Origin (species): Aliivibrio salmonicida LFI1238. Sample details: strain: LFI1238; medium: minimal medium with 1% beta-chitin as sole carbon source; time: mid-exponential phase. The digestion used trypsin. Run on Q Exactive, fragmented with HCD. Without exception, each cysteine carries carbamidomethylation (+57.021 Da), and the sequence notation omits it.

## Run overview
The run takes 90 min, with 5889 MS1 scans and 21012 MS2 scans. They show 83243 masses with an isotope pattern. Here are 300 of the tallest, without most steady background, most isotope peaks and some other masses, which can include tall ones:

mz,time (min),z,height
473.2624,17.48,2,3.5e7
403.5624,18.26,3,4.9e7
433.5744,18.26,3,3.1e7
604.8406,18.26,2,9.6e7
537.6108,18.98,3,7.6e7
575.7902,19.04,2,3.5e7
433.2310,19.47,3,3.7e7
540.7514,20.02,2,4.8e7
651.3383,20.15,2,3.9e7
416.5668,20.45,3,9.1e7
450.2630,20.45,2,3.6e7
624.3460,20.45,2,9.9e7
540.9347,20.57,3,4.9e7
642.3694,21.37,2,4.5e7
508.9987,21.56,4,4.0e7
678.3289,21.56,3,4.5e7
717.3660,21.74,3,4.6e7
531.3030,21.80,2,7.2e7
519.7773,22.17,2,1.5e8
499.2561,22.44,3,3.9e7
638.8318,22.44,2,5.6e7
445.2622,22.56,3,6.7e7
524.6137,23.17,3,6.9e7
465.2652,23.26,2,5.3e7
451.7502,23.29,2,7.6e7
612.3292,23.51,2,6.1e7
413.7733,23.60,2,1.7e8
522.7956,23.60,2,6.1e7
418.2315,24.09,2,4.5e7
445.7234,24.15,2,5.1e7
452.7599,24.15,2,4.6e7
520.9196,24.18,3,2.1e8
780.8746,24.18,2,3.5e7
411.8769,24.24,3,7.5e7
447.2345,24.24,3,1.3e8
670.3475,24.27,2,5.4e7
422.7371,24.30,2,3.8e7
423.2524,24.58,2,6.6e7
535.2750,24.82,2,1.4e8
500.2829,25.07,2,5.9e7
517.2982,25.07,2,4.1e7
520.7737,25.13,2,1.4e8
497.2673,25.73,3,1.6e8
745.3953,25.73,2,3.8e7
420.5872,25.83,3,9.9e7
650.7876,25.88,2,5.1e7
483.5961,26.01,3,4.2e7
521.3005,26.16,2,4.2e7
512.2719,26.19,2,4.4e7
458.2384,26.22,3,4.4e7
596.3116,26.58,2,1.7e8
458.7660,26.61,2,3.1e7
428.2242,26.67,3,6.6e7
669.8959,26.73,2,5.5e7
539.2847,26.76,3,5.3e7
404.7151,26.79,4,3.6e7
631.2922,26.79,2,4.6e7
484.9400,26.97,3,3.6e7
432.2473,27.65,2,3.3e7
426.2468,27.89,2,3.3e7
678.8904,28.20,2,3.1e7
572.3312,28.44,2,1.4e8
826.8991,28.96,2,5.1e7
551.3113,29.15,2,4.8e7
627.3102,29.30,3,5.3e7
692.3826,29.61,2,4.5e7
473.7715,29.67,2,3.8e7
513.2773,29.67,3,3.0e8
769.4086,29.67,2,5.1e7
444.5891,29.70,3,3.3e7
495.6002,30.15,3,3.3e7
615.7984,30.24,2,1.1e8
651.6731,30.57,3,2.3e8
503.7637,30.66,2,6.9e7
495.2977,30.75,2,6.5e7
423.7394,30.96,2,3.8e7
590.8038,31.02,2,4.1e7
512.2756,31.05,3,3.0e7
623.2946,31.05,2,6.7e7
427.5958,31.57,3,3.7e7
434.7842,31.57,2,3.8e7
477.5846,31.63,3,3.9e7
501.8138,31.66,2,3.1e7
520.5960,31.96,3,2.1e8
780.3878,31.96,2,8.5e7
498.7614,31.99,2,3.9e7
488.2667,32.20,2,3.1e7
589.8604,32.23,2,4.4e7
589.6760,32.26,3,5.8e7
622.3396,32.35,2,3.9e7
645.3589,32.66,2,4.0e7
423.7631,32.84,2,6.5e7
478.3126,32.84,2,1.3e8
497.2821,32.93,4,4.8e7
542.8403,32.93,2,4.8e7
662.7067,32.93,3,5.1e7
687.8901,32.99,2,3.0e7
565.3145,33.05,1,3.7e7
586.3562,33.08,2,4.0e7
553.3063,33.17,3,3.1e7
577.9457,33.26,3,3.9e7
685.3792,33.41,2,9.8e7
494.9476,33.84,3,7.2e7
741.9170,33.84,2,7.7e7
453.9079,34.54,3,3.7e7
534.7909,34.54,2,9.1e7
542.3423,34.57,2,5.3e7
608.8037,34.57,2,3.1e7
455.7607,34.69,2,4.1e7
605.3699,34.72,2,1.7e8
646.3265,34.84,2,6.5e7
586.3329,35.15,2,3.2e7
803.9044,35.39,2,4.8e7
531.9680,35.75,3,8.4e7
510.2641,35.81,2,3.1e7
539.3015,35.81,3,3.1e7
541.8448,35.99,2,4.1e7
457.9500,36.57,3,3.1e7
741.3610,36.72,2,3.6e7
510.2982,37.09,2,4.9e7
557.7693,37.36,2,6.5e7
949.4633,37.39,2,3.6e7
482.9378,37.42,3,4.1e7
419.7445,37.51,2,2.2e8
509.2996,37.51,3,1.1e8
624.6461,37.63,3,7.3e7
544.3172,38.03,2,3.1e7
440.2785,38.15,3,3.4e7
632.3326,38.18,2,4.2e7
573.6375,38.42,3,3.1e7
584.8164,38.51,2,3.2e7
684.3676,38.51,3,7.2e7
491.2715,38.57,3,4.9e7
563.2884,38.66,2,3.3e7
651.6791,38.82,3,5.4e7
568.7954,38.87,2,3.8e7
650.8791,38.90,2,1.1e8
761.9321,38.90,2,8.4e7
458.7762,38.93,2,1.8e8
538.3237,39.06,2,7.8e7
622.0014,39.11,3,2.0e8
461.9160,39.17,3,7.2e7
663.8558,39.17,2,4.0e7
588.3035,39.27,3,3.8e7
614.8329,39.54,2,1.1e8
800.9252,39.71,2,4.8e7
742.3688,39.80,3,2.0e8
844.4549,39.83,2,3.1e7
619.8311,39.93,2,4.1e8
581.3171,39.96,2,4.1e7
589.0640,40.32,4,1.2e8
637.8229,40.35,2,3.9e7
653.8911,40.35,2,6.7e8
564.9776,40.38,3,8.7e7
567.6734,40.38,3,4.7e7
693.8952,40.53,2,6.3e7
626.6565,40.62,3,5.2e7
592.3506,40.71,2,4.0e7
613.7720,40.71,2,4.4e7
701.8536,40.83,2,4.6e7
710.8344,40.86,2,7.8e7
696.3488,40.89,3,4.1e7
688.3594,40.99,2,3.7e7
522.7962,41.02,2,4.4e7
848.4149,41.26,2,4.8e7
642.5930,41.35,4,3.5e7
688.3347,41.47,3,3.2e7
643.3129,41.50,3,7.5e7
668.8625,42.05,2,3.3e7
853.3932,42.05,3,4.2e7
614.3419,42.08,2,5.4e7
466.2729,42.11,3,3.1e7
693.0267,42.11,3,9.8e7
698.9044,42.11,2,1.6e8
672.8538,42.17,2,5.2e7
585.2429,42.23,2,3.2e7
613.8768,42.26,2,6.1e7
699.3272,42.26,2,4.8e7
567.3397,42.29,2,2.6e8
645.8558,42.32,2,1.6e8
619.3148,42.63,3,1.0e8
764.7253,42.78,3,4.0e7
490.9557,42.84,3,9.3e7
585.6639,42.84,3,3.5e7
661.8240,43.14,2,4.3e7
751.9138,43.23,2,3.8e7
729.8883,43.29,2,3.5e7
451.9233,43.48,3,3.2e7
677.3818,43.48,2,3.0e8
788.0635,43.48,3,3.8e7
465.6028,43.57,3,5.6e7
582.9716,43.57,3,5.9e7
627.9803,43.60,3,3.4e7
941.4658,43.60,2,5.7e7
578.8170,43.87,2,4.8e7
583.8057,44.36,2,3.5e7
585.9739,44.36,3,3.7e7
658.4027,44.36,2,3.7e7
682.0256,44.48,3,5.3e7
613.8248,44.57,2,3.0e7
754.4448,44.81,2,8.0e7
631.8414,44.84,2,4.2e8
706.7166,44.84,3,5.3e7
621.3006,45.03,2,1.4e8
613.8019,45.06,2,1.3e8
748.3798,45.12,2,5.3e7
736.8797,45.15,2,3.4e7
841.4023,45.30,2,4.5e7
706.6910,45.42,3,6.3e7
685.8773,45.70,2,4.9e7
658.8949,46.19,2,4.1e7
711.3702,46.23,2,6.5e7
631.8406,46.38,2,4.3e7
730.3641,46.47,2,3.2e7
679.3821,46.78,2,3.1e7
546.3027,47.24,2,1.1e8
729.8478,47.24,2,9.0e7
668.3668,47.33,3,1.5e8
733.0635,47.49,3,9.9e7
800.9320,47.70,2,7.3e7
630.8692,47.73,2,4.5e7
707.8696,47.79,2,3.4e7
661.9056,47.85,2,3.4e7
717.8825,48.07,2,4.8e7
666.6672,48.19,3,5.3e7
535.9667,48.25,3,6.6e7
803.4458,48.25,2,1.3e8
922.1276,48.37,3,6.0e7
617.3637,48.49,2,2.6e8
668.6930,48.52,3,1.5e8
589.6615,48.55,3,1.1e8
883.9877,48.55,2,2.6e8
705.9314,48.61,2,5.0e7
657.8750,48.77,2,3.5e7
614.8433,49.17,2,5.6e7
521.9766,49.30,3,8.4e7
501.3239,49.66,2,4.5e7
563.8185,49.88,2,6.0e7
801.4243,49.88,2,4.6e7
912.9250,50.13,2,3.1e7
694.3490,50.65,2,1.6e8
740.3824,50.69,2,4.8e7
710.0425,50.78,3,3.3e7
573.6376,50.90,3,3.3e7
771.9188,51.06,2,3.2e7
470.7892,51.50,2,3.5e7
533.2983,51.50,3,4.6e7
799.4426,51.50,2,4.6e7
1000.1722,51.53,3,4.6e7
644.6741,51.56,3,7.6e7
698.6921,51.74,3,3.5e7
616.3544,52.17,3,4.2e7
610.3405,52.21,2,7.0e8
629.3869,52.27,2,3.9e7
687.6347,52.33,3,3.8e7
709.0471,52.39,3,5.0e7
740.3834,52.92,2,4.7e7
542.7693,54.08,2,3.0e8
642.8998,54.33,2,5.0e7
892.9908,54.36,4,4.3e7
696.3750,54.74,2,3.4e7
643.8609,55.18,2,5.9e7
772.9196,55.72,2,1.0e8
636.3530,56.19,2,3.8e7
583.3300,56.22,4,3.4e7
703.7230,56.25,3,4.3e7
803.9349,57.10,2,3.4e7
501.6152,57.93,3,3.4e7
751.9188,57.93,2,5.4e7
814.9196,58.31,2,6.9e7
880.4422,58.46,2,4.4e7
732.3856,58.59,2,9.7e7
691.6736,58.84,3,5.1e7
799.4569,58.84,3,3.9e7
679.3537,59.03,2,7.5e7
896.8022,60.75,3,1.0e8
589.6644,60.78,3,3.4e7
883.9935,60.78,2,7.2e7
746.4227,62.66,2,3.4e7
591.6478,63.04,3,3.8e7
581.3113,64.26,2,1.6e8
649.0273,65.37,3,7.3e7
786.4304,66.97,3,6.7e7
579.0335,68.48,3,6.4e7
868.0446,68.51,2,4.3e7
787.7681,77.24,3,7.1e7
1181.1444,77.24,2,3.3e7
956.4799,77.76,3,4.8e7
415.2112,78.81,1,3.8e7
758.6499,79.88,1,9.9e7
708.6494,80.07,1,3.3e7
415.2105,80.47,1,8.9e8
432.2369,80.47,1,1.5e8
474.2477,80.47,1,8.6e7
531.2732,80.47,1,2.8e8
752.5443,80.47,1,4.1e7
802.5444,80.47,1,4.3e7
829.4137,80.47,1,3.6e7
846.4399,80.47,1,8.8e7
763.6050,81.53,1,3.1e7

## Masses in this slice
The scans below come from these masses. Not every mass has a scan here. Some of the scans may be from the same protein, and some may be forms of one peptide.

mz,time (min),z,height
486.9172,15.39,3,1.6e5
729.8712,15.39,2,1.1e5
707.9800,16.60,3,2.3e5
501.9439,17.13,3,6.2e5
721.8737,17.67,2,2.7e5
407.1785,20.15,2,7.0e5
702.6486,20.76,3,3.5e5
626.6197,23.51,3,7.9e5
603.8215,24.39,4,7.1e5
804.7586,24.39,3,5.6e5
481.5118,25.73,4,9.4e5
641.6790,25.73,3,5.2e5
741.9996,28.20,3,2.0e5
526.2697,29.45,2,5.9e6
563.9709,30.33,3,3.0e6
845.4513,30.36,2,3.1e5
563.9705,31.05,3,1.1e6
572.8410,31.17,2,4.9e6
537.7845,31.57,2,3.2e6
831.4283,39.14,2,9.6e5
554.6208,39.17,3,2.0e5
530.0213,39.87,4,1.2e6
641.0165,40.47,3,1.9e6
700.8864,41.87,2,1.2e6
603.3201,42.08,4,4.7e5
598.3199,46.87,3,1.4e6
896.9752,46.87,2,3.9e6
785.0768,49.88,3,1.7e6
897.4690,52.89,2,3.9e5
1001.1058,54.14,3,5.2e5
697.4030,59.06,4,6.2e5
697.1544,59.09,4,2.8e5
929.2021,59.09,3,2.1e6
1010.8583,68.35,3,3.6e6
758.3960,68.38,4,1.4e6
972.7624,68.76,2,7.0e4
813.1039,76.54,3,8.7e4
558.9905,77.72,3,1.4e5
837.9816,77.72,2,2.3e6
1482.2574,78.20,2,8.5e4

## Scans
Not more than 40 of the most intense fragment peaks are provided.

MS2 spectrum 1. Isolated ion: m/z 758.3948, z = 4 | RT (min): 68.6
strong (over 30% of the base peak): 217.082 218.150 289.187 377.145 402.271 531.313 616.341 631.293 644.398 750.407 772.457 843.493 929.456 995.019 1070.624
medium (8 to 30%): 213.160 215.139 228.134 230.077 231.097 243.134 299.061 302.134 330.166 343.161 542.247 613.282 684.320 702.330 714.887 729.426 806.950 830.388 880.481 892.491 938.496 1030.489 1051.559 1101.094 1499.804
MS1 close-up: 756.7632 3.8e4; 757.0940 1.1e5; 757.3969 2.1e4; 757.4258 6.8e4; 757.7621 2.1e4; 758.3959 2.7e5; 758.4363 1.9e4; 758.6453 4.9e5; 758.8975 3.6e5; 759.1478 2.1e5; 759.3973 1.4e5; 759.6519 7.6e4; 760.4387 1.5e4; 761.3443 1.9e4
Possible sequences:
1) SELTEAAQVLNDFLADDKNLAQIELAAK (prob. 0.99)
Labelled peaks: 213.16 int(VL), 215.14 int(LT), 217.08 b2, 218.15 y2, 228.13 int(QV), 230.08 int(ND), 231.10 int(TE), 243.13 int(EL), 289.19 y3, 302.13 int(TEA), 330.17 b3, 343.16 int(LND), 377.15 int(NDF), 402.27 y4, 531.31 y5, 542.25 b5-H2O, 613.28 b6-H2O, 631.29 b6, 644.40 y6, 684.32 b7-H2O, 702.33 b7, 714.89 y13^2+, 750.41 y14^2+, 772.46 y7, 806.95 y15^2+, 830.39 b8, 843.49 y8, 880.48 y16^2+, 929.46 b9, 995.02 y18^2+, 1051.56 y19^2+, 1070.62 y10, 1101.09 y20^2+, 1499.80 y14

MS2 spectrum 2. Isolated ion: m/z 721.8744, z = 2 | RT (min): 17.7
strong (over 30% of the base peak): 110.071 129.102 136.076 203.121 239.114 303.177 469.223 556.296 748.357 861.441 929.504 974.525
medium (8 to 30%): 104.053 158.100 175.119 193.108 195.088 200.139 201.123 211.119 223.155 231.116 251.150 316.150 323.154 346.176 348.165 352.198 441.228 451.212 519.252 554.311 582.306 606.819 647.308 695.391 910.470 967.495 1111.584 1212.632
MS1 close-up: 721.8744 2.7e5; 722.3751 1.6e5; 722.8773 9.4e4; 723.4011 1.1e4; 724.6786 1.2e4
Possible sequences:
1) MVTHLLTQSEQR (prob. 0.99)
Labelled peaks: 104.05 imm M, 110.07 imm H, 175.12 y1, 201.12 int(VT), 203.12 a2, 211.12 int(TH-CO), 223.16 int(HL-CO), 231.12 b2, 239.11 int(TH), 251.15 int(HL), 303.18 y2, 352.20 int(THL), 441.23 a4, 451.21 b4-H2O, 469.22 b4, 519.25 y4, 554.31 a5, 556.30 y9^2+, 582.31 b5, 606.82 y10^2+, 647.31 y5, 695.39 b6, 748.36 y6, 861.44 y7, 974.53 y8, 1111.58 y9, 1212.63 y10

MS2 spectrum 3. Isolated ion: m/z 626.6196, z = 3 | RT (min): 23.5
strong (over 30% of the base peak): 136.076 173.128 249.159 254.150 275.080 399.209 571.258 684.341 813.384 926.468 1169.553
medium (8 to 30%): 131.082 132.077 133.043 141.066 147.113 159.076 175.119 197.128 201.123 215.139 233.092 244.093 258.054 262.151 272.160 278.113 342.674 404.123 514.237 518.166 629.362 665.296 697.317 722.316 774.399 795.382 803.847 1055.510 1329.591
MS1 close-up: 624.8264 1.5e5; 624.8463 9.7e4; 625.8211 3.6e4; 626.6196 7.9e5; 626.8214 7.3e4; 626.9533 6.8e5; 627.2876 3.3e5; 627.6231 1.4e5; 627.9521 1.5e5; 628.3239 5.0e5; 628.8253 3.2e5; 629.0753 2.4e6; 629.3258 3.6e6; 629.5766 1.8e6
Possible sequences:
1) ASIYNCNEIELGDHSR (prob. 0.99)
Labelled peaks: 131.08 a2, 133.04 imm C(cam), 136.08 imm Y, 141.07 b2-H2O, 159.08 b2, 173.13 int(SI-CO), 175.12 y1, 201.12 int(SI), 244.09 int(NE), 254.15 b3-H2O, 262.15 y2, 272.16 b3, 275.08 int(NC), 278.11 int(YN), 342.67 y6^2+, 399.21 y3, 404.12 int(CNE), 514.24 y4, 518.17 int(NCNE), 571.26 y5, 665.30 y11^2+, 684.34 y6, 722.32 y12^2+, 803.85 y13^2+, 813.38 y7, 926.47 y8, 1055.51 y9, 1169.55 y10, 1329.59 y11

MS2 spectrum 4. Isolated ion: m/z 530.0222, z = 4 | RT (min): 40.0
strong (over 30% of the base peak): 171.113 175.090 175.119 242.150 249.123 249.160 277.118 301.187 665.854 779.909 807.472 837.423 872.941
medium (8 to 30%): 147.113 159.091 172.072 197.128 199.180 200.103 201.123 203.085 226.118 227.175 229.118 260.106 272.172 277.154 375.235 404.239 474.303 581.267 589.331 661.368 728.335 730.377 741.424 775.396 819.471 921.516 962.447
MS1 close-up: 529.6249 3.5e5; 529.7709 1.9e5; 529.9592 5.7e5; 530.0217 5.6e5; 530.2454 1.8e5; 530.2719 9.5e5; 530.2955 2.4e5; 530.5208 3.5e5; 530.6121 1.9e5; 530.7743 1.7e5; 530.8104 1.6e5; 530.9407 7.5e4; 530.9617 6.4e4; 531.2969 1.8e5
Possible sequences:
1) MAGLADVEIRVPHFGYADR (prob. 0.99)
Labelled peaks: 175.09 a2, 175.12 y1, 203.09 b2, 242.15 int(AGL), 260.11 b3, 581.27 y5, 665.85 y11^2+, 728.34 y6, 730.38 y12^2+, 779.91 y13^2+, 837.42 y14^2+, 872.94 y15^2+, 962.45 y8

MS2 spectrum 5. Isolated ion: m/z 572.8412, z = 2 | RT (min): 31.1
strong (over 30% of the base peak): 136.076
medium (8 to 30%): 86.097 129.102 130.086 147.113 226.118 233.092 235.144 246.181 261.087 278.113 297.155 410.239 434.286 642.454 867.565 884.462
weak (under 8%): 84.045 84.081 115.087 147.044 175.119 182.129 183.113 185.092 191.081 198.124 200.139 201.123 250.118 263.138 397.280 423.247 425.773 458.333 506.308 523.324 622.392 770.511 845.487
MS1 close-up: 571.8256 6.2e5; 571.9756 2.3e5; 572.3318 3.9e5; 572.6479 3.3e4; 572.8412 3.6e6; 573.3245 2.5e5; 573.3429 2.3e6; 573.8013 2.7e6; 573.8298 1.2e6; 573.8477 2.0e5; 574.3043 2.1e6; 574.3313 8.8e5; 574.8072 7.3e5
Possible sequences:
1) YNPQAILVVK (prob. 0.99)
Labelled peaks: 84.05 imm Q-NH3, 84.08 imm K-NH3, 86.10 imm L/I, 129.10 y1-H2O, 130.09 y1-NH3, 136.08 imm Y, 147.11 y1, 198.12 int(PQ-CO), 226.12 int(PQ), 246.18 y2, 250.12 a2, 261.09 b2-NH3, 278.11 b2, 297.16 int(PQA), 397.28 int(AILV), 410.24 int(PQAI), 425.77 y8-NH3^2+, 434.29 y8^2+, 458.33 y4, 523.32 int(PQAIL), 622.39 int(PQAILV), 642.45 y6, 770.51 y7, 867.57 y8

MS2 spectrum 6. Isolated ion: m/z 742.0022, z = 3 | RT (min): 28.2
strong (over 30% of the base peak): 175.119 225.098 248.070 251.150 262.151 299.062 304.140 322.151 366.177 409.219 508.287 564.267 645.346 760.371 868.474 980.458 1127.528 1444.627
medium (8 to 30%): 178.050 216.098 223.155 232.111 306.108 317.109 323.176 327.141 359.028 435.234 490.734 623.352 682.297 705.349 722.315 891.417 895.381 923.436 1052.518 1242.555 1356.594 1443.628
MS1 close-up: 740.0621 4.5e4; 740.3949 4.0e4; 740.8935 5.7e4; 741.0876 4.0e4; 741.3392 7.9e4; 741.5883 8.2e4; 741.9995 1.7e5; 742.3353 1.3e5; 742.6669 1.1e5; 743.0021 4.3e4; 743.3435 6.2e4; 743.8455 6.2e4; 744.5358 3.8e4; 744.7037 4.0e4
Possible sequences:
1) PSHLSCVSNDFGYDHVFSR (prob. 0.99)
Labelled peaks: 175.12 y1, 223.16 int(HL-CO), 225.10 int(SH), 248.07 int(SC), 251.15 int(HL), 262.15 y2, 304.14 b3-H2O, 317.11 int(SND), 322.15 b3, 323.18 y5^2+, 409.22 y3, 435.23 b4, 490.73 y8^2+, 508.29 y4, 564.27 y9^2+, 645.35 y5, 682.30 b6, 722.32 y12^2+, 760.37 y6, 895.38 y15^2+, 923.44 y7, 980.46 y8, 1127.53 y9, 1242.56 y10, 1356.59 y11, 1443.63 y12, 1444.63 y12 M+1

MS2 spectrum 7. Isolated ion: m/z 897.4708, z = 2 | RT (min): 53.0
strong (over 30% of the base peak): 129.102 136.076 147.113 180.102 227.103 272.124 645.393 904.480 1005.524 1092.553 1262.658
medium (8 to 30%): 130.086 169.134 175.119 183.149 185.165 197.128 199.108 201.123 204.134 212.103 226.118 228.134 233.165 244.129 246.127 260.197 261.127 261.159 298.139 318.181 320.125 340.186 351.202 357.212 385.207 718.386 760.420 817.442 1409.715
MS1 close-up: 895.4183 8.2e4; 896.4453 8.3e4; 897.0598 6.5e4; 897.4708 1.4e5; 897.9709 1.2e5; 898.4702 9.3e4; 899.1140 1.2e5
Possible sequences:
1) GDVLFGLSTSGN[Deamidated]SANILK (prob. 0.98)
Labelled peaks: 129.10 y1-H2O, 130.09 y1-NH3, 147.11 y1, 201.12 int(LS), 228.13 int(NI), 233.17 int(LF-CO), 244.13 a3, 260.20 y2, 261.16 int(LF), 272.12 b3, 318.18 int(LFG), 357.21 a4, 385.21 b4, 645.39 y6, 760.42 y7, 817.44 y8, 904.48 y9, 1005.52 y10, 1092.55 y11, 1262.66 y13, 1409.72 y14

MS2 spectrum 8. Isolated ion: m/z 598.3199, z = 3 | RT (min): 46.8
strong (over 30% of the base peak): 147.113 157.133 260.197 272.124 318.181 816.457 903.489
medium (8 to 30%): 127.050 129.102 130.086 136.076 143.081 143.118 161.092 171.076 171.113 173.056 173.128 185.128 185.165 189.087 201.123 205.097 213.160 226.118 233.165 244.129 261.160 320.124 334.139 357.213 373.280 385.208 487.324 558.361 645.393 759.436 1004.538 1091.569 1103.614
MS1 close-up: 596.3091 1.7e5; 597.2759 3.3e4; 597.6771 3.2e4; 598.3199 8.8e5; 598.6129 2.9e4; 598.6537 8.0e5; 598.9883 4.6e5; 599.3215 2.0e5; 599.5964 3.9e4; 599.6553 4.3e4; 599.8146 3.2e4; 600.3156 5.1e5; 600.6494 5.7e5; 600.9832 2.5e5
Compared with scan 7, this peptide measures about 0.99 Da lighter. The peaks in common include that scan's b3, b4, y1, y2 and y6. Moved by the same mass: scan 7's y7 to 759.44, y8 to 816.46, y9 to 903.49, y10 to 1004.54, y11 to 1091.57.
Possible sequences:
1) GDVLFGLSTSGNSANILK (prob. 0.99)
Labelled peaks: 129.10 y1-H2O, 130.09 y1-NH3, 143.12 int(GL-CO), 147.11 y1, 161.09 int(ST-CO), 171.08 int(ST-H2O), 171.11 int(GL), 173.06 b2, 173.13 int(LS-CO), 185.17 int(VL-CO), 189.09 int(ST), 201.12 int(LS), 205.10 int(FG), 213.16 int(VL), 233.17 int(LF-CO), 244.13 a3, 260.20 y2, 261.16 int(LF), 272.12 b3, 318.18 int(LFG), 357.21 a4, 373.28 y3, 385.21 b4, 487.32 y4, 558.36 y5, 645.39 y6, 759.44 y7, 816.46 y8, 903.49 y9, 1004.54 y10, 1091.57 y11

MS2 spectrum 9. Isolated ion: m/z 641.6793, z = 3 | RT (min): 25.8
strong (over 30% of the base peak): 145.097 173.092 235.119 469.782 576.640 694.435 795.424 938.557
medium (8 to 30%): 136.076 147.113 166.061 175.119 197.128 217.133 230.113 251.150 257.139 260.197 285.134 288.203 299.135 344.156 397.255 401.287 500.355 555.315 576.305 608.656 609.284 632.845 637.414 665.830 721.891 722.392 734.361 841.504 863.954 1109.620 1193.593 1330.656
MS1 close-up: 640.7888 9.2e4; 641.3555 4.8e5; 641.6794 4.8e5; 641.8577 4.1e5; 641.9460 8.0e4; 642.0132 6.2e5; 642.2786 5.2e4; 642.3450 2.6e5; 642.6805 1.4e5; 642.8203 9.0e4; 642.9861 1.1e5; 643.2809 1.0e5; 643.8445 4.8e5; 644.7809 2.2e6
Possible sequences:
1) VPHFGYADRIQEIHIK (prob. 0.90)
Labelled peaks: 136.08 imm Y, 147.11 y1, 197.13 b2, 260.20 y2, 397.26 y3, 576.31 y14^3+, 576.64 y14^3+ M+1, 608.66 y15^3+, 721.89 y12^2+, 722.39 y12^2+ M+1, 795.42 y13^2+, 863.95 y14^2+

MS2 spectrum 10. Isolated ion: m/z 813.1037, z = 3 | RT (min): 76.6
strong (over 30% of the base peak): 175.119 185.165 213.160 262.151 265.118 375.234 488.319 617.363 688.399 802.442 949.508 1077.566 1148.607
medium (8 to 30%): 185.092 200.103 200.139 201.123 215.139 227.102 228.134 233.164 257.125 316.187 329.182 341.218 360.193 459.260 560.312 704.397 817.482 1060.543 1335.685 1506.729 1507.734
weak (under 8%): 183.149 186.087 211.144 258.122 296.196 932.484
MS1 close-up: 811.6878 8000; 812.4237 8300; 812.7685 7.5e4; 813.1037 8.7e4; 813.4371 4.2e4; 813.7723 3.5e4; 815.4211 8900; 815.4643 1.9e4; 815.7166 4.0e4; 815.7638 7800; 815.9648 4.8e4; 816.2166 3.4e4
Possible sequences:
1) VIYTLNLLGDWAQFNAELLSR isolated at M+1 (prob. 0.99)
Labelled peaks: 175.12 y1, 185.17 a2, 186.09 int(NA), 200.10 int(AQ), 200.14 int(LN-CO), 201.12 int(LS), 213.16 b2, 215.14 int(TL), 228.13 int(LN), 258.12 int(WA), 262.15 y2, 265.12 int(YT), 329.18 int(TLN), 341.22 int(LNL), 375.23 y3, 459.26 b4-H2O, 488.32 y4, 617.36 y5, 688.40 y6, 704.40 b6, 802.44 y7, 817.48 b7, 932.48 y8-NH3, 949.51 y8, 1060.54 y9-NH3, 1077.57 y9, 1148.61 y10, 1506.73 y13, 1507.73 y13 M+1

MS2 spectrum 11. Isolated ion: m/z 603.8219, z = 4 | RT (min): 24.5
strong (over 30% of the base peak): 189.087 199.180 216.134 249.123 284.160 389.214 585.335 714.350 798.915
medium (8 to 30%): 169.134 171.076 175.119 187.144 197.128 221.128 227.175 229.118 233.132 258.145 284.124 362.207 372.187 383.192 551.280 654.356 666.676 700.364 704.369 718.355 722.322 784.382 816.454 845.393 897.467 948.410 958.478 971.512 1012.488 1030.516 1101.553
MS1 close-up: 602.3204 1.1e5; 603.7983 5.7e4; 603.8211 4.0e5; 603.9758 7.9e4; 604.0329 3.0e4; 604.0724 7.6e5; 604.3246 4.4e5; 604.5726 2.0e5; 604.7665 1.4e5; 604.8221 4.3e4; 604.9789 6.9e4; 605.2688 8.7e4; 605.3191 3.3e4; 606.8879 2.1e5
Possible sequences:
1) STIIDASKPDAVIASDKDPVNQK (prob. 0.90)
Labelled peaks: 169.13 int(PV-CO), 171.08 b2-H2O, 189.09 b2, 197.13 int(PV), 199.18 int(II-CO), 216.13 int(SK), 227.18 int(II), 229.12 int(ID), 258.15 y2-NH3, 284.12 int(PDA), 284.16 b3-H2O, 372.19 y3-NH3, 383.19 int(PDAV), 389.21 y3, 551.28 y10^2+, 585.34 y5, 666.68 y19^3+, 700.36 y6, 704.37 y20^3+, 798.92 y15^2+, 897.47 y17-H2O^2+, 1030.52 y9, 1101.55 y10

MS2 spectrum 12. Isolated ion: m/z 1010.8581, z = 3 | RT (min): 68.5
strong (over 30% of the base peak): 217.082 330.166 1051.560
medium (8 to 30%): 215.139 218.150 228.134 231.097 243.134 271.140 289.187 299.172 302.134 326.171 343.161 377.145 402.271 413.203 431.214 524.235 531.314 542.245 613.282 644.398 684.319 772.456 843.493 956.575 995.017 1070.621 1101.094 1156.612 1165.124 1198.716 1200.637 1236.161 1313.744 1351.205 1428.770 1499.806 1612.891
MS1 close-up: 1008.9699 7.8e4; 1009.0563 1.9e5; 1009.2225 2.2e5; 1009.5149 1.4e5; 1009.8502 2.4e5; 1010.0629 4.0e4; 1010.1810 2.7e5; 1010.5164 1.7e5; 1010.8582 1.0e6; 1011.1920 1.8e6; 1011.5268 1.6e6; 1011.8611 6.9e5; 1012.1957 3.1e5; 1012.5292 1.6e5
The same neutral mass as scan 1, at another charge and at about the same time. Shared peaks include that scan's y6, y7, y8, y10, y14, y18^2+, y19^2+ and y20^2+.
Possible sequences:
1) SELTEAAQVLNDFLADDKNLAQIELAAK (prob. 0.99)
Labelled peaks: 215.14 int(LT), 217.08 b2, 218.15 y2, 228.13 int(QV), 231.10 int(TE), 243.13 int(EL), 271.14 int(AAQ), 289.19 y3, 299.17 int(AQV), 302.13 int(TEA), 330.17 b3, 343.16 int(LND), 377.15 int(NDF), 402.27 y4, 413.20 b4-H2O, 431.21 b4, 531.31 y5, 542.25 b5-H2O, 613.28 b6-H2O, 644.40 y6, 684.32 b7-H2O, 772.46 y7, 843.49 y8, 956.58 y9, 995.02 y18^2+, 1051.56 y19^2+, 1070.62 y10, 1101.09 y20^2+, 1156.61 y21-NH3^2+, 1165.12 y21^2+, 1198.72 y11, 1200.64 y22^2+, 1236.16 y23^2+, 1313.74 y12, 1351.21 y25^2+, 1428.77 y13, 1499.81 y14, 1612.89 y15

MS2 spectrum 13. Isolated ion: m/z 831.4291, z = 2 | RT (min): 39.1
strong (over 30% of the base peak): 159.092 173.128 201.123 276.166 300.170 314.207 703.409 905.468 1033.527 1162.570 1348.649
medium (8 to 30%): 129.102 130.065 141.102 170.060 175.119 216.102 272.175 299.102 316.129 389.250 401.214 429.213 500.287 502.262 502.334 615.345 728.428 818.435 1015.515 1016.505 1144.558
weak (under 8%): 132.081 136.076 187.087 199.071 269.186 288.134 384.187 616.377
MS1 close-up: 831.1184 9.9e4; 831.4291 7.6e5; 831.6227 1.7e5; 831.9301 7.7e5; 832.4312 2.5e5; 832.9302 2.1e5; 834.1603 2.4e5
Possible sequences:
1) SIIWEQSDSNLITR (prob. 0.99)
Labelled peaks: 159.09 imm W, 173.13 a2, 175.12 y1, 201.12 b2, 272.18 int(IW-CO), 276.17 y2, 288.13 int(WE-CO), 300.17 int(IW), 314.21 b3, 316.13 int(WE), 389.25 y3, 429.21 int(IWE), 500.29 b4, 502.33 y4, 616.38 y5, 703.41 y6, 818.44 y7, 905.47 y8, 1015.52 y9-H2O, 1016.51 y9-NH3, 1033.53 y9, 1144.56 y10-H2O, 1162.57 y10, 1348.65 y11

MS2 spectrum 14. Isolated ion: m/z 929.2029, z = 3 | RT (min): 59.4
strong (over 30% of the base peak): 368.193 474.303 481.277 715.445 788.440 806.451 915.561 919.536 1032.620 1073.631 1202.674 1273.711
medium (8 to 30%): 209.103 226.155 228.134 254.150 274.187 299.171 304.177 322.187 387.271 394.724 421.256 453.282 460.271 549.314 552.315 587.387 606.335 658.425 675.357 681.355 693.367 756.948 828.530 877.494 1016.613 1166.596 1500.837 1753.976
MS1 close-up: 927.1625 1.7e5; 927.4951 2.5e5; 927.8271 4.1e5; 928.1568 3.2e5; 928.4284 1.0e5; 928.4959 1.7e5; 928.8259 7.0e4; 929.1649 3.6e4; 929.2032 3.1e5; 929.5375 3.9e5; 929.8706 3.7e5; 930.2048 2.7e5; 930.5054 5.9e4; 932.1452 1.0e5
Possible sequences:
1) HAIVGAGSIILPGVNLAEGTSIGALSLVR (prob. 0.99)
Labelled peaks: 209.10 b2, 228.13 int(NL), 254.15 int(PGV), 274.19 y2, 299.17 int(NLA), 304.18 b3-H2O, 322.19 b3, 368.19 int(PGVN), 387.27 y3, 394.72 b9-H2O^2+, 421.26 b4, 460.27 b10^2+, 474.30 y4, 481.28 int(PGVNL), 549.31 b6, 552.32 int(PGVNLA), 587.39 y5, 606.34 b7, 658.43 y6, 675.36 b8-H2O, 693.37 b8, 715.45 y7, 756.95 b16^2+, 788.44 b9-H2O, 806.45 b9, 828.53 y8, 877.49 y18^2+, 915.56 y9, 919.54 b10, 1016.61 y10, 1032.62 b11, 1073.63 y11, 1202.67 y12, 1273.71 y13, 1500.84 y15, 1753.98 y18

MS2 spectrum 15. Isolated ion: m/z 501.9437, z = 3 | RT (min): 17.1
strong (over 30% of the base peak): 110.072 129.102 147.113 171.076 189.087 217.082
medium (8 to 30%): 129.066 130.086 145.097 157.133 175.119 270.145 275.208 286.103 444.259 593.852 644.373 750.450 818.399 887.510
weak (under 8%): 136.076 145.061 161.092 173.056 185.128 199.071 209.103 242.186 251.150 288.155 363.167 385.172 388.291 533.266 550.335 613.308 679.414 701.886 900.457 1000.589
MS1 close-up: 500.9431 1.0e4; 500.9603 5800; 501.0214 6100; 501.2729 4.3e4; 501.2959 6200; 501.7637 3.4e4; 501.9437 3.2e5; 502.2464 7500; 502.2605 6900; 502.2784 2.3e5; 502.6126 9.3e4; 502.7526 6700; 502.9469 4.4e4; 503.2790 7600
Possible sequences:
1) TDTSVIHAYQLKK (prob. 0.99)
Labelled peaks: 110.07 imm H, 129.10 y1-H2O, 130.09 y1-NH3, 136.08 imm Y, 147.11 y1, 189.09 a2, 199.07 b2-H2O, 209.10 int(HA), 217.08 b2, 242.19 int(LK), 251.15 int(IH), 270.15 int(TSV-H2O), 275.21 y2, 288.16 int(TSV), 363.17 int(AYQ), 388.29 y3, 444.26 y7^2+, 550.34 y9^2+, 593.85 y10^2+, 644.37 y11^2+, 679.41 y5, 701.89 y12^2+, 750.45 y6, 887.51 y7, 1000.59 y8

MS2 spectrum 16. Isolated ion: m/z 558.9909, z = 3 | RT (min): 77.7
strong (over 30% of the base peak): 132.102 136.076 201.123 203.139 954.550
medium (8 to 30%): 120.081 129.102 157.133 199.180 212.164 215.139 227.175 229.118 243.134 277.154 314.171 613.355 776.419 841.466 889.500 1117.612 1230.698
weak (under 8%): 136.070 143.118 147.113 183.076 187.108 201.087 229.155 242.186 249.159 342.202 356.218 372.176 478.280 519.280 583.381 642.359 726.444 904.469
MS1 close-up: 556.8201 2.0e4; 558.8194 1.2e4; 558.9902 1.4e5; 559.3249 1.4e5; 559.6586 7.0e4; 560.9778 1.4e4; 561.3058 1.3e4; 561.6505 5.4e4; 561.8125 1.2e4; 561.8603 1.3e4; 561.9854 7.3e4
Possible sequences:
1) DLLKLEELYLIEAL (prob. 0.99)
Labelled peaks: 132.10 y1, 136.08 imm Y, 183.08 int(EA-H2O), 199.18 int(LL-CO), 201.09 int(EA), 201.12 a2, 203.14 y2, 215.14 int(LE-CO), 227.18 int(LL), 229.12 b2, 242.19 int(LK), 243.13 int(LE), 249.16 int(LY-CO), 277.15 int(LY), 314.17 y3-H2O, 342.20 b3, 356.22 int(LIE), 372.18 int(LEE), 519.28 int(ELYL), 583.38 b5, 841.47 b7, 954.55 b8, 1117.61 b9, 1230.70 b10

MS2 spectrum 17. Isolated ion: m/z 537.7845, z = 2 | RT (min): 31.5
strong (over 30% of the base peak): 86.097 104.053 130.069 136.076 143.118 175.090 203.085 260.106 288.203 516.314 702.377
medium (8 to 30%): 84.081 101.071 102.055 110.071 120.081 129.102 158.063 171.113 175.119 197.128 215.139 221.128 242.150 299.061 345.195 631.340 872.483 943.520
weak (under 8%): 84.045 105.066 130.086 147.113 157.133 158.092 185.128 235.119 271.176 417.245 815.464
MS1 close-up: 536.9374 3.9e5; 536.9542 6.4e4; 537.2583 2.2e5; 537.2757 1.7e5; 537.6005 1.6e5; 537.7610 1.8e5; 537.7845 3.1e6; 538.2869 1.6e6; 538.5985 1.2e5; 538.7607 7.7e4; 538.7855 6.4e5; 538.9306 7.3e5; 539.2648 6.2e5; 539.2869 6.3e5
Compared with scan 4, the neutral mass is about 1042.51 Da lighter. Shared peaks include that scan's b2, b3 and y1.
Possible sequences:
1) MAGLADVEIR (prob. 0.99)
Labelled peaks: 84.05 imm E-H2O, 86.10 imm L/I, 102.06 imm E, 104.05 imm M, 143.12 int(GL-CO), 157.13 int(LA-CO), 158.09 y1-NH3, 171.11 int(GL), 175.09 a2, 175.12 y1, 185.13 int(LA), 203.09 b2, 242.15 int(AGL), 260.11 b3, 271.18 y2-NH3, 288.20 y2, 417.25 y3, 516.31 y4, 631.34 y5, 702.38 y6, 815.46 y7, 872.48 y8, 943.52 y9

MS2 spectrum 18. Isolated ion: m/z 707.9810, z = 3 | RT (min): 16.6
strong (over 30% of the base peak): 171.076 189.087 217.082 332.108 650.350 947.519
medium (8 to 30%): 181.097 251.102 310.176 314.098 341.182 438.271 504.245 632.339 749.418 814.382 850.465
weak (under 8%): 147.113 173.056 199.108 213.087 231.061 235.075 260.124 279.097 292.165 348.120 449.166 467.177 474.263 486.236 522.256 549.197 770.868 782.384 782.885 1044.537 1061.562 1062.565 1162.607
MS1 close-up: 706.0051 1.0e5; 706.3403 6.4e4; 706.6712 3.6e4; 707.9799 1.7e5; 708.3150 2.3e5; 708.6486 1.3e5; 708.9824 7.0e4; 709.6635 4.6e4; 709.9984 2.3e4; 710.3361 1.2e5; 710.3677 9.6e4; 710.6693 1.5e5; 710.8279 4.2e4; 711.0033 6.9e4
Possible sequences:
1) TDDYSGSSM[Oxidation]TNPTVPDKYK (prob. 0.99)
Labelled peaks: 147.11 y1, 181.10 int(PT-H2O), 189.09 a2, 199.11 int(PT), 213.09 int(PD), 217.08 b2, 231.06 int(DD), 235.08 int(SM[Oxidation]), 251.10 int(YS), 279.10 int(DY), 292.17 y2-H2O, 310.18 y2, 314.10 b3-H2O, 332.11 b3, 341.18 int(PDK), 438.27 y3, 474.26 y8^2+, 504.25 int(PDKY), 632.34 y5-H2O, 650.35 y5, 749.42 y6, 770.87 y14^2+, 782.38 y15-CH4SO^2+, 782.89 y15-CH4SO^2+ M+1, 814.38 y15^2+, 850.47 y7, 947.52 y8, 1044.54 y9-NH3, 1061.56 y9, 1062.57 y9 M+1, 1162.61 y10

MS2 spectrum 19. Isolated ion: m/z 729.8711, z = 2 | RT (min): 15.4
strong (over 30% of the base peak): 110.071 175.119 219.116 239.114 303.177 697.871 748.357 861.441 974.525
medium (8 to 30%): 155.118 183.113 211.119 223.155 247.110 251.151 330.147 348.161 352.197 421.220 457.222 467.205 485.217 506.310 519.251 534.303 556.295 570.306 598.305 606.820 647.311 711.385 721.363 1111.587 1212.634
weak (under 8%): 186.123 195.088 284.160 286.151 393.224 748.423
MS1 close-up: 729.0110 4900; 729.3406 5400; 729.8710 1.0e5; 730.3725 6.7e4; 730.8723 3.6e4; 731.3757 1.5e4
Compared with scan 2, this peptide measures about 15.99 Da heavier. Shared peaks include that scan's y5, y6, y7, y8, y9, y9^2+, y10 and y10^2+. Shifted by that mass: scan 2's b2 to 247.11, b4 to 485.22, b5 to 598.31, b6 to 711.39.
Possible sequences:
1) M[Oxidation]VTHLLTQSEQR (prob. 0.99)
Labelled peaks: 110.07 imm H, 175.12 y1, 183.11 b2-CH4SO, 211.12 int(TH-CO), 219.12 a2, 223.16 int(HL-CO), 239.11 int(TH), 247.11 b2, 251.15 int(HL), 284.16 b3-CH4SO, 286.15 y2-NH3, 303.18 y2, 330.15 b3-H2O, 348.16 b3, 352.20 int(THL), 421.22 b4-CH4SO, 457.22 a4, 467.21 b4-H2O, 485.22 b4, 519.25 y4, 534.30 b5-CH4SO, 556.30 y9^2+, 570.31 a5, 598.31 b5, 606.82 y10^2+, 647.31 y5, 697.87 precursor-CH4SO^2+, 711.39 b6, 721.36 precursor-NH3^2+, 748.36 y6, 861.44 y7, 974.53 y8, 1111.59 y9, 1212.63 y10

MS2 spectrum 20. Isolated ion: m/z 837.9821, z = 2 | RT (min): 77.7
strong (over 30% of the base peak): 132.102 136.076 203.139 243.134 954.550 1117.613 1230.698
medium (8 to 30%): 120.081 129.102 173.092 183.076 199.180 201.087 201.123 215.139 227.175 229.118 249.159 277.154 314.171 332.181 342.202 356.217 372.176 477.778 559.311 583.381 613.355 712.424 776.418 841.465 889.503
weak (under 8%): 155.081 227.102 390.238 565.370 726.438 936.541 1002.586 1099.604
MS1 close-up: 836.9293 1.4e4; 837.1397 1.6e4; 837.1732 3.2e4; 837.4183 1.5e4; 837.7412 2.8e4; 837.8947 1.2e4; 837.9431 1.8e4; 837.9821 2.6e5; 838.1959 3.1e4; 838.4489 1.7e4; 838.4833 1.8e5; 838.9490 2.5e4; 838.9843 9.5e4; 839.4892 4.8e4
The same neutral mass as scan 16, at another charge and at about the same time. The peaks in common include that scan's b3, b5, b7, b8, b9, b10, y1 and y2.
Possible sequences:
1) DLLKLEELYLIEAL (prob. 0.99)
Labelled peaks: 132.10 y1, 136.08 imm Y, 173.09 int(EA-CO), 183.08 int(EA-H2O), 199.18 int(LL-CO), 201.09 int(EA), 201.12 a2, 203.14 y2, 215.14 int(LE-CO), 227.18 int(LL), 229.12 b2, 243.13 int(LE), 249.16 int(LY-CO), 277.15 int(LY), 314.17 y3-H2O, 332.18 y3, 342.20 b3, 356.22 int(LIE), 372.18 int(LEE), 390.24 int(LYL), 477.78 b8^2+, 559.31 b9^2+, 565.37 b5-H2O, 583.38 b5, 712.42 b6, 841.47 b7, 936.54 b8-H2O, 954.55 b8, 1099.60 b9-H2O, 1117.61 b9, 1230.70 b10

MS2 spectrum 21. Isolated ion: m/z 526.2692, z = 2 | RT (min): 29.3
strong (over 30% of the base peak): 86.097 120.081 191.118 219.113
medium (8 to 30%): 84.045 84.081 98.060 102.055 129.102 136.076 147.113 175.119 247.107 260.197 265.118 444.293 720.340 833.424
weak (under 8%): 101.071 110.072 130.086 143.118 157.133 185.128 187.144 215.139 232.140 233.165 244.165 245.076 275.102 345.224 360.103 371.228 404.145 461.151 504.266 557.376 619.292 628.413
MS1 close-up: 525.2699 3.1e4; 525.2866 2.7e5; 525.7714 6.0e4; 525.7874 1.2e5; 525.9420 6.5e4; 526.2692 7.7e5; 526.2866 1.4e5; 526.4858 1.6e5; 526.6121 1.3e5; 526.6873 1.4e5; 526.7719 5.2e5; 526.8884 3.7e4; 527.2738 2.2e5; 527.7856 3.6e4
Possible sequences:
1) AFLTDDELK (prob. 0.99)
Labelled peaks: 84.05 imm E-H2O, 84.08 imm K-NH3, 86.10 imm L/I, 102.06 imm E, 120.08 imm F, 129.10 y1-H2O, 130.09 y1-NH3, 147.11 y1, 187.14 int(LT-CO), 191.12 a2, 215.14 int(LT), 219.11 b2, 245.08 int(DE), 260.20 y2, 360.10 int(DDE), 371.23 y3-H2O, 461.15 int(TDDE), 504.27 y4, 619.29 y5, 720.34 y6, 833.42 y7

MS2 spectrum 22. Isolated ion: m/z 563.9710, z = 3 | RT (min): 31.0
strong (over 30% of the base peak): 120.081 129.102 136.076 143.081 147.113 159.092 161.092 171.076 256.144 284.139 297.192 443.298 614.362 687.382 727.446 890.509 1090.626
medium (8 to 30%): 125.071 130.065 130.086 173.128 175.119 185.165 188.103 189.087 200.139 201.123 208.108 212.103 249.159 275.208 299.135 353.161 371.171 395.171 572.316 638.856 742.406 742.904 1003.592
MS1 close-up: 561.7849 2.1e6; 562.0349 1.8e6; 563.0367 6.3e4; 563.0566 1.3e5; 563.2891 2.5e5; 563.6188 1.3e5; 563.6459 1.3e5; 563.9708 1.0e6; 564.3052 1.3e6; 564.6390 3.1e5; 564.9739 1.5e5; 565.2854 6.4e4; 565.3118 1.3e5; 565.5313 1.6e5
Possible sequences:
1) STQPWSIYLGNPAKK (prob. 0.99)
Labelled peaks: 129.10 y1-H2O, 130.09 y1-NH3, 136.08 imm Y, 147.11 y1, 159.09 imm W, 161.09 a2, 171.08 b2-H2O, 173.13 int(SI-CO), 189.09 b2, 200.14 int(AK), 201.12 int(SI), 212.10 int(NP), 256.14 int(PW-CO), 275.21 y2, 284.14 int(PW), 297.19 int(PAK), 299.14 b3-H2O, 353.16 int(PWS-H2O), 371.17 int(PWS), 443.30 y4, 614.36 y6, 638.86 y11^2+, 687.38 y12^2+, 727.45 y7, 742.41 y13-H2O^2+, 742.90 y13-NH3^2+, 890.51 y8, 1003.59 y9, 1090.63 y10

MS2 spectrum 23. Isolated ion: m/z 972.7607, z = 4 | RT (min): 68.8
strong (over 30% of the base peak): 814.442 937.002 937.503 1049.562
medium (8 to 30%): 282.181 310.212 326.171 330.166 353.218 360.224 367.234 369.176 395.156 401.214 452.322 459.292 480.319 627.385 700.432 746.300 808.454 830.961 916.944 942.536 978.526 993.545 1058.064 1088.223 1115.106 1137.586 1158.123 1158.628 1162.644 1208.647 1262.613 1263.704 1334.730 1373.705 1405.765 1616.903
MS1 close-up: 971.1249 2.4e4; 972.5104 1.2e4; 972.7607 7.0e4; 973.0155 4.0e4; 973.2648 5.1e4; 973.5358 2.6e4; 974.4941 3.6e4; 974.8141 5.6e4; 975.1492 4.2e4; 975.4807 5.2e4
Possible sequences:
1) GLPVLFPVGDFDDVTSIEIPDLWGSFKKPIAAASER isolated at M+1 (prob. 0.90)
Labelled peaks: 282.18 int(PIA), 310.21 int(LPV), 326.17 int(IPD), 330.17 int(SIE), 353.22 int(PIAA), 367.23 b4, 369.18 int(PVGD), 452.32 a5, 480.32 b5, 627.39 b6, 814.44 y8, 830.96 y15^2+, 937.00 y17^2+, 937.50 y17^2+ M+1, 942.54 y9, 993.55 y18^2+, 1049.56 y19-NH3^2+, 1058.06 y19^2+, 1158.12 y21^2+, 1158.63 y21^2+ M+1, 1208.65 y22^2+

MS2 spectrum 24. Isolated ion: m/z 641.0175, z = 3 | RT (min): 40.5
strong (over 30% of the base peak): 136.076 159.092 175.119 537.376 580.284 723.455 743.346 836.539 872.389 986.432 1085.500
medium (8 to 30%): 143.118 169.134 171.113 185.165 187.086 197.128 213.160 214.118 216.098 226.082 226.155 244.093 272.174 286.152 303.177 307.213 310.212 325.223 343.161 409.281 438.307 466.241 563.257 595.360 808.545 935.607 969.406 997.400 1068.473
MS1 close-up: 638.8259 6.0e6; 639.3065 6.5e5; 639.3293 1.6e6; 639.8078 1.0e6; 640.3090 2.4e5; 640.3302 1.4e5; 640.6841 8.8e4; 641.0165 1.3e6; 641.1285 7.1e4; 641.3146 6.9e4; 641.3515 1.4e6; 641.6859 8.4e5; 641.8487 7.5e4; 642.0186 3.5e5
Possible sequences:
1) KPVLVWIVNEYNYQR (prob. 0.99)
Labelled peaks: 136.08 imm Y, 159.09 imm W, 169.13 int(PV-CO), 175.12 y1, 185.17 int(VL-CO), 197.13 int(PV), 213.16 int(VL), 214.12 int(VN), 216.10 int(NE-CO), 226.08 int(NE-H2O), 226.16 b2, 244.09 int(NE), 286.15 y2-NH3, 303.18 y2, 307.21 b3-H2O, 310.21 int(PVL), 325.22 b3, 343.16 int(VNE), 409.28 int(PVLV), 438.31 b4, 466.24 y3, 537.38 b5, 563.26 y4-NH3, 580.28 y4, 595.36 int(PVLVW), 723.46 b6, 743.35 y5, 808.55 a7, 836.54 b7, 872.39 y6, 935.61 b8, 969.41 y7-NH3, 986.43 y7, 1068.47 y8-NH3, 1085.50 y8

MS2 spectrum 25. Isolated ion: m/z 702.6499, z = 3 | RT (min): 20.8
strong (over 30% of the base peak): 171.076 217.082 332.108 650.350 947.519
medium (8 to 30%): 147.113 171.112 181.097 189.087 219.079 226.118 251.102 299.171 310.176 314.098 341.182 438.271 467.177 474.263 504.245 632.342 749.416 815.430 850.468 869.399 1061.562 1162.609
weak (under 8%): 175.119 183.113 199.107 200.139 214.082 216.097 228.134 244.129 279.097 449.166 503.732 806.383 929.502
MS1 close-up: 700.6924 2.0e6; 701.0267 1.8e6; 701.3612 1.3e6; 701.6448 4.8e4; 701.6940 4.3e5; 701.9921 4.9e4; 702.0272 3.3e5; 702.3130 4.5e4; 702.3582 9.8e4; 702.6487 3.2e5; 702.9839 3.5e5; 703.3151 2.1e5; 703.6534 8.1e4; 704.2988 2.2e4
Compared with scan 18, the neutral mass is about 15.99 Da lighter. Recurring here: that scan's y3, y5, y6, y7, y8, y8^2+, y9 and y10. Shifted by that mass, divided by the ion's charge: scan 18's y15^2+ to 806.38.
Possible sequences:
1) TDDYSGSSMTNPTVPDKYK (prob. 0.99)
Labelled peaks: 147.11 y1, 171.11 int(PT-CO), 181.10 int(PT-H2O), 189.09 a2, 199.11 int(PT), 216.10 int(TN), 217.08 b2, 219.08 int(SM), 244.13 int(DK), 251.10 int(YS), 279.10 int(DY), 310.18 y2, 314.10 b3-H2O, 332.11 b3, 341.18 int(PDK), 438.27 y3, 474.26 y8^2+, 504.25 int(PDKY), 632.34 y5-H2O, 650.35 y5, 749.42 y6, 806.38 y15^2+, 850.47 y7, 929.50 y8-H2O, 947.52 y8, 1061.56 y9, 1162.61 y10

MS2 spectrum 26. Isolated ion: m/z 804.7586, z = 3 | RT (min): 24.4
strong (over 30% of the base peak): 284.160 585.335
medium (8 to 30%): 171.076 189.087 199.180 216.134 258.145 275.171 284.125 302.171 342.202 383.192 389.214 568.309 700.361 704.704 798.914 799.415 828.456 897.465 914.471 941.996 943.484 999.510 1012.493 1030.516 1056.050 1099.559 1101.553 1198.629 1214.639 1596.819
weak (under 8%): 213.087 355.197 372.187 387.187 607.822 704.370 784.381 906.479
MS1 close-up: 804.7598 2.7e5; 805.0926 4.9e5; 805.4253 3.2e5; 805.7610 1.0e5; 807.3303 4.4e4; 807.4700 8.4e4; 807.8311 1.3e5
The same neutral mass as scan 11, at another charge and at about the same time. Shared peaks include scan 11's b2, y3, y5, y6, y9, y10, y15^2+ and y20^3+.
Possible sequences:
1) STIIDASKPDAVIASDKDPVNQK (prob. 0.99)
Labelled peaks: 171.08 b2-H2O, 189.09 b2, 213.09 int(PD), 216.13 int(SK), 258.15 y2-NH3, 275.17 y2, 284.13 int(PDA), 284.16 b3-H2O, 302.17 b3, 342.20 int(IID), 372.19 y3-NH3, 383.19 int(PDAV), 387.19 int(IDAS), 389.21 y3, 568.31 y5-NH3, 585.34 y5, 607.82 y11^2+, 700.36 y6, 704.37 y20^3+, 704.70 y20^3+ M+1, 798.91 y15^2+, 799.42 b8-NH3, 828.46 y7, 897.47 y17-H2O^2+, 906.48 y17^2+, 914.47 b18^2+, 942.00 y18^2+, 943.48 y8, 999.51 y19^2+, 1030.52 y9, 1056.05 y20^2+, 1099.56 b11, 1101.55 y10, 1198.63 b12, 1214.64 y11, 1596.82 y15

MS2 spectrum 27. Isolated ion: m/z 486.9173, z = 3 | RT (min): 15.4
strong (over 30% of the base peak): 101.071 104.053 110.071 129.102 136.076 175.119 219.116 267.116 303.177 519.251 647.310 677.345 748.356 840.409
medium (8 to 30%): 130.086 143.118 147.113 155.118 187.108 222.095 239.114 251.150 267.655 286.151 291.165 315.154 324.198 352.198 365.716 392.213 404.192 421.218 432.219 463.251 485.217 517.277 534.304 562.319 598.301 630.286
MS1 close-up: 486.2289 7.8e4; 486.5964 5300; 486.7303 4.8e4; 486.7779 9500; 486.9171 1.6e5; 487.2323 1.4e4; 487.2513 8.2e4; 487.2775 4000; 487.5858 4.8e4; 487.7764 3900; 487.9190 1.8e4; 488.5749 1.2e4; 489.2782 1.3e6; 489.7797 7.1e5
The same neutral mass as scan 19, in a different charge state and at about the same time. Recurring here: that scan's b4, b5, y1, y2, y4, y5 and y6.
Possible sequences:
1) M[Oxidation]VTHLLTQSEQR (prob. 0.99)
Labelled peaks: 101.07 imm Q, 104.05 imm M, 110.07 imm H, 175.12 y1, 219.12 a2, 239.11 int(TH), 251.15 int(HL), 286.15 y2-NH3, 303.18 y2, 315.15 y5-H2O^2+, 352.20 int(THL), 421.22 b4-CH4SO, 432.22 y3, 485.22 b4, 519.25 y4, 534.30 b5-CH4SO, 598.30 b5, 630.29 y5-NH3, 647.31 y5, 748.36 y6

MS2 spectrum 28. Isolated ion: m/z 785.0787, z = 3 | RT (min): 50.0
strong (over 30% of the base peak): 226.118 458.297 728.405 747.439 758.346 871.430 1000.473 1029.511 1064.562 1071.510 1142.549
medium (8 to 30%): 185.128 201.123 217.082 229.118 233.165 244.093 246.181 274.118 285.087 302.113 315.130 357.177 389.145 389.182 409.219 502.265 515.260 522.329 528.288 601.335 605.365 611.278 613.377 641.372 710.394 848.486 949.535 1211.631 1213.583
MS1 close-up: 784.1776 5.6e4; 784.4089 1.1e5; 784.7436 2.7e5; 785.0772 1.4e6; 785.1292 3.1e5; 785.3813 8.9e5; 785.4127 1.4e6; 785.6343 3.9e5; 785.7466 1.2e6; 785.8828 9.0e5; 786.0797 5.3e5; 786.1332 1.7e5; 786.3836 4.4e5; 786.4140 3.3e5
Possible sequences:
1) IRGNSLSWDLFDTTPQYLVK (prob. 0.99)
Labelled peaks: 246.18 y2, 389.15 int(SWD), 389.18 int(PQY), 502.27 int(PQYL), 515.26 b9^2+, 522.33 y4, 528.29 b5, 601.34 int(PQYLV), 613.38 a6, 641.37 b6, 710.39 b7-H2O, 728.41 b7, 747.44 y6, 848.49 y7, 949.54 y8, 1029.51 b9, 1064.56 y9, 1211.63 y10

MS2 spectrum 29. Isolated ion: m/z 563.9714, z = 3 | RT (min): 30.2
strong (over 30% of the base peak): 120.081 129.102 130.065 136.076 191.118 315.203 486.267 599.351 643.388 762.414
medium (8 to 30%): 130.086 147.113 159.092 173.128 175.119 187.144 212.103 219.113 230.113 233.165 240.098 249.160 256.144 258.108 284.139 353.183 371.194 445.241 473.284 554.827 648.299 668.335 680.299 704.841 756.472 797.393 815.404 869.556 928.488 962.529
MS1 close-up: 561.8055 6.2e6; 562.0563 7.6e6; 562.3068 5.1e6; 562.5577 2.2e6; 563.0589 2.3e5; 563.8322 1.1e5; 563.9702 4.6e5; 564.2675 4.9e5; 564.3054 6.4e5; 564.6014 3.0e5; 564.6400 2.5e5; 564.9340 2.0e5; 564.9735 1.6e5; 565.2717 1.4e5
Possible sequences:
1) KSTQPWSIYLGNPAK (prob. 0.99)
Labelled peaks: 129.10 y1-H2O, 130.09 y1-NH3, 136.08 imm Y, 147.11 y1, 315.20 y3, 445.24 b4, 486.27 y5, 599.35 y6, 762.41 y7, 797.39 b7-H2O, 815.40 b7, 928.49 b8, 962.53 y9

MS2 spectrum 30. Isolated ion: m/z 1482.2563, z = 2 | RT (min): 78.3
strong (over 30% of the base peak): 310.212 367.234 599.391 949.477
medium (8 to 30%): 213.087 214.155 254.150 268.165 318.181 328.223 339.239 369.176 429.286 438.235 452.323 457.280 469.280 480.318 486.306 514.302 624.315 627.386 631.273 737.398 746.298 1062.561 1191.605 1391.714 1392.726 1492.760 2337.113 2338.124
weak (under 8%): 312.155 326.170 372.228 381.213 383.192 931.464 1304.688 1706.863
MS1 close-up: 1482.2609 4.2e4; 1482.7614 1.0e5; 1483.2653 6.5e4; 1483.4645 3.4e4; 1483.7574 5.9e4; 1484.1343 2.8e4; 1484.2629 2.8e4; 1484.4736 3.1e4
Possible sequences:
1) GLPVLFPVGDFDDVTSIEIPDLWGSFK (prob. 0.99)
Labelled peaks: 213.09 int(PD), 254.15 int(PVG), 268.17 b3, 310.21 int(LPV), 326.17 int(IPD), 339.24 a4, 367.23 b4, 369.18 int(PVGD), 381.21 y3, 438.24 y4, 452.32 a5, 457.28 int(PVLF), 480.32 b5, 599.39 a6, 624.32 y5, 627.39 b6, 631.27 int(PVGDFD), 737.40 y6, 931.46 y8-H2O, 949.48 y8, 1062.56 y9, 1191.61 y10, 1304.69 y11, 1391.71 y12, 1392.73 y12 M+1, 1492.76 y13, 1706.86 y15, 2337.11 y21, 2338.12 y21 M+1

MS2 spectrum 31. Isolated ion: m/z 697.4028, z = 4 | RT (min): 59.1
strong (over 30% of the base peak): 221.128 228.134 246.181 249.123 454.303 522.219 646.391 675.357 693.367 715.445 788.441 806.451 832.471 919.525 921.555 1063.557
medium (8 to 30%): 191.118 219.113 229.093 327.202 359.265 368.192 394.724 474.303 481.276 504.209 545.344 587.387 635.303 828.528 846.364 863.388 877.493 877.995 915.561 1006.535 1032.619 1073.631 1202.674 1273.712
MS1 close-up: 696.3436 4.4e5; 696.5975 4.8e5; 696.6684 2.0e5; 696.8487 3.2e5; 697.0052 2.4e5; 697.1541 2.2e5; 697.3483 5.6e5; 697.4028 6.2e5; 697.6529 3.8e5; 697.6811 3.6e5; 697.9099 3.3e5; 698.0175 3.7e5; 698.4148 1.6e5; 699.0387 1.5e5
Possible sequences:
1) HAIVGAGSIILPGVNLAEGTSIGALSLVR isolated at M+1 (prob. 0.85)
Labelled peaks: 228.13 int(VGA), 327.20 int(VNL), 368.19 int(PGVN), 394.72 b9-H2O^2+, 474.30 y4, 481.28 int(PGVNL), 587.39 y5, 675.36 b8-H2O, 693.37 b8, 715.45 y7, 788.44 b9-H2O, 806.45 b9, 828.53 y8, 877.49 y18^2+, 878.00 y18^2+ M+1, 915.56 y9, 1032.62 b11, 1073.63 y11, 1202.67 y12, 1273.71 y13

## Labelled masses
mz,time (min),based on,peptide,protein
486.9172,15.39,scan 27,M[Oxidation]VTHLLTQSEQR,Exported protein (B6EJU0)
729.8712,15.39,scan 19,M[Oxidation]VTHLLTQSEQR,Exported protein (B6EJU0)
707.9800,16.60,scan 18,TDDYSGSSM[Oxidation]TNPTVPDKYK,Chloramphenicol acetyltransferase (B6EQI7)
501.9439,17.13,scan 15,TDTSVIHAYQLKK,Exported protein (B6EJU0)
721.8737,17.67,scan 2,MVTHLLTQSEQR,Exported protein (B6EJU0)
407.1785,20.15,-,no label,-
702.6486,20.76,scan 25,TDDYSGSSMTNPTVPDKYK,Chloramphenicol acetyltransferase (B6EQI7)
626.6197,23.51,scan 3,ASIYNCNEIELGDHSR,Chloramphenicol acetyltransferase (B6EQI7)
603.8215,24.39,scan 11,STIIDASKPDAVIASDKDPVNQK,Exported protein (B6EJU0)
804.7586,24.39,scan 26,STIIDASKPDAVIASDKDPVNQK,Exported protein (B6EJU0)
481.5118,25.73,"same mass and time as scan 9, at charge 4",VPHFGYADRIQEIHIK,gmhA
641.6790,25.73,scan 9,VPHFGYADRIQEIHIK,gmhA
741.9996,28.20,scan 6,PSHLSCVSNDFGYDHVFSR,gmhA
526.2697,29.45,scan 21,AFLTDDELK,Chloramphenicol acetyltransferase (B6EQI7)
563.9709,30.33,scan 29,KSTQPWSIYLGNPAK,Chloramphenicol acetyltransferase (B6EQI7)
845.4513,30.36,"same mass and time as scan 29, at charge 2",KSTQPWSIYLGNPAK,Chloramphenicol acetyltransferase (B6EQI7)
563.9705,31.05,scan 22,STQPWSIYLGNPAKK,Chloramphenicol acetyltransferase (B6EQI7)
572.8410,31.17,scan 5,YNPQAILVVK,Exported protein (B6EJU0)
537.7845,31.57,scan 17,MAGLADVEIR,gmhA
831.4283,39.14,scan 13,SIIWEQSDSNLITR,Exported protein (B6EJU0)
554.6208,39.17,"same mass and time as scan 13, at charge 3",SIIWEQSDSNLITR,Exported protein (B6EJU0)
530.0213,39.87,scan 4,MAGLADVEIRVPHFGYADR,gmhA
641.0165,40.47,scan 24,KPVLVWIVNEYNYQR,Exported protein (B6EJU0)
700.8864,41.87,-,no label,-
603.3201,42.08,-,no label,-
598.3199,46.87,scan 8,GDVLFGLSTSGNSANILK,gmhA
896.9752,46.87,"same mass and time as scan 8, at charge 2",GDVLFGLSTSGNSANILK,gmhA
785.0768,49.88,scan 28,IRGNSLSWDLFDTTPQYLVK,Exported protein (B6EJU0)
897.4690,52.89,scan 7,GDVLFGLSTSGN[Deamidated]SANILK,gmhA
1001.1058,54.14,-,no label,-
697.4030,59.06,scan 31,HAIVGAGSIILPGVNLAEGTSIGALSLVR isolated at M+1,Chloramphenicol acetyltransferase (B6EQI7)
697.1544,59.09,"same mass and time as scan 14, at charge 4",HAIVGAGSIILPGVNLAEGTSIGALSLVR,Chloramphenicol acetyltransferase (B6EQI7)
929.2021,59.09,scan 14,HAIVGAGSIILPGVNLAEGTSIGALSLVR,Chloramphenicol acetyltransferase (B6EQI7)
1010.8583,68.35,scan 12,SELTEAAQVLNDFLADDKNLAQIELAAK,gmhA
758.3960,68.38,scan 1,SELTEAAQVLNDFLADDKNLAQIELAAK,gmhA
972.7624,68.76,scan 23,GLPVLFPVGDFDDVTSIEIPDLWGSFKKPIAAASER isolated at M+1,Exported protein (B6EJU0)
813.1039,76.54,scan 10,VIYTLNLLGDWAQFNAELLSR isolated at M+1,Exported protein (B6EJU0)
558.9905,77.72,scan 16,DLLKLEELYLIEAL,Chloramphenicol acetyltransferase (B6EQI7)
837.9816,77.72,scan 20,DLLKLEELYLIEAL,Chloramphenicol acetyltransferase (B6EQI7)
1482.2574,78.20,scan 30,GLPVLFPVGDFDDVTSIEIPDLWGSFK,Exported protein (B6EJU0)

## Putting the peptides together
- Scans 1, 4, 6, 7, 8, 9, 12 and 17: 6 peptides of Phosphoheptose isomerase (gmhA, B6EJU6). These scans cover residues 9-36, 86-104, 113-130 and 153-178 of its 193 residues.
- Scans 2, 5, 10, 11, 13, 15, 19, 23, 24, 26, 27, 28 and 30: 10 peptides of Exported protein (VSAL_I2387, B6EJU0). These scans cover residues 99-110, 117-145, 154-219, 301-321 and 363-398 of its 398 residues.
- Scans 3, 14, 16, 18, 20, 21, 22, 25, 29 and 31: 7 peptides of Chloramphenicol acetyltransferase (VSAL_II0206, B6EQI7). These scans cover residues 2-10, 27-42, 92-110, 122-166 and 173-186 of its 186 residues.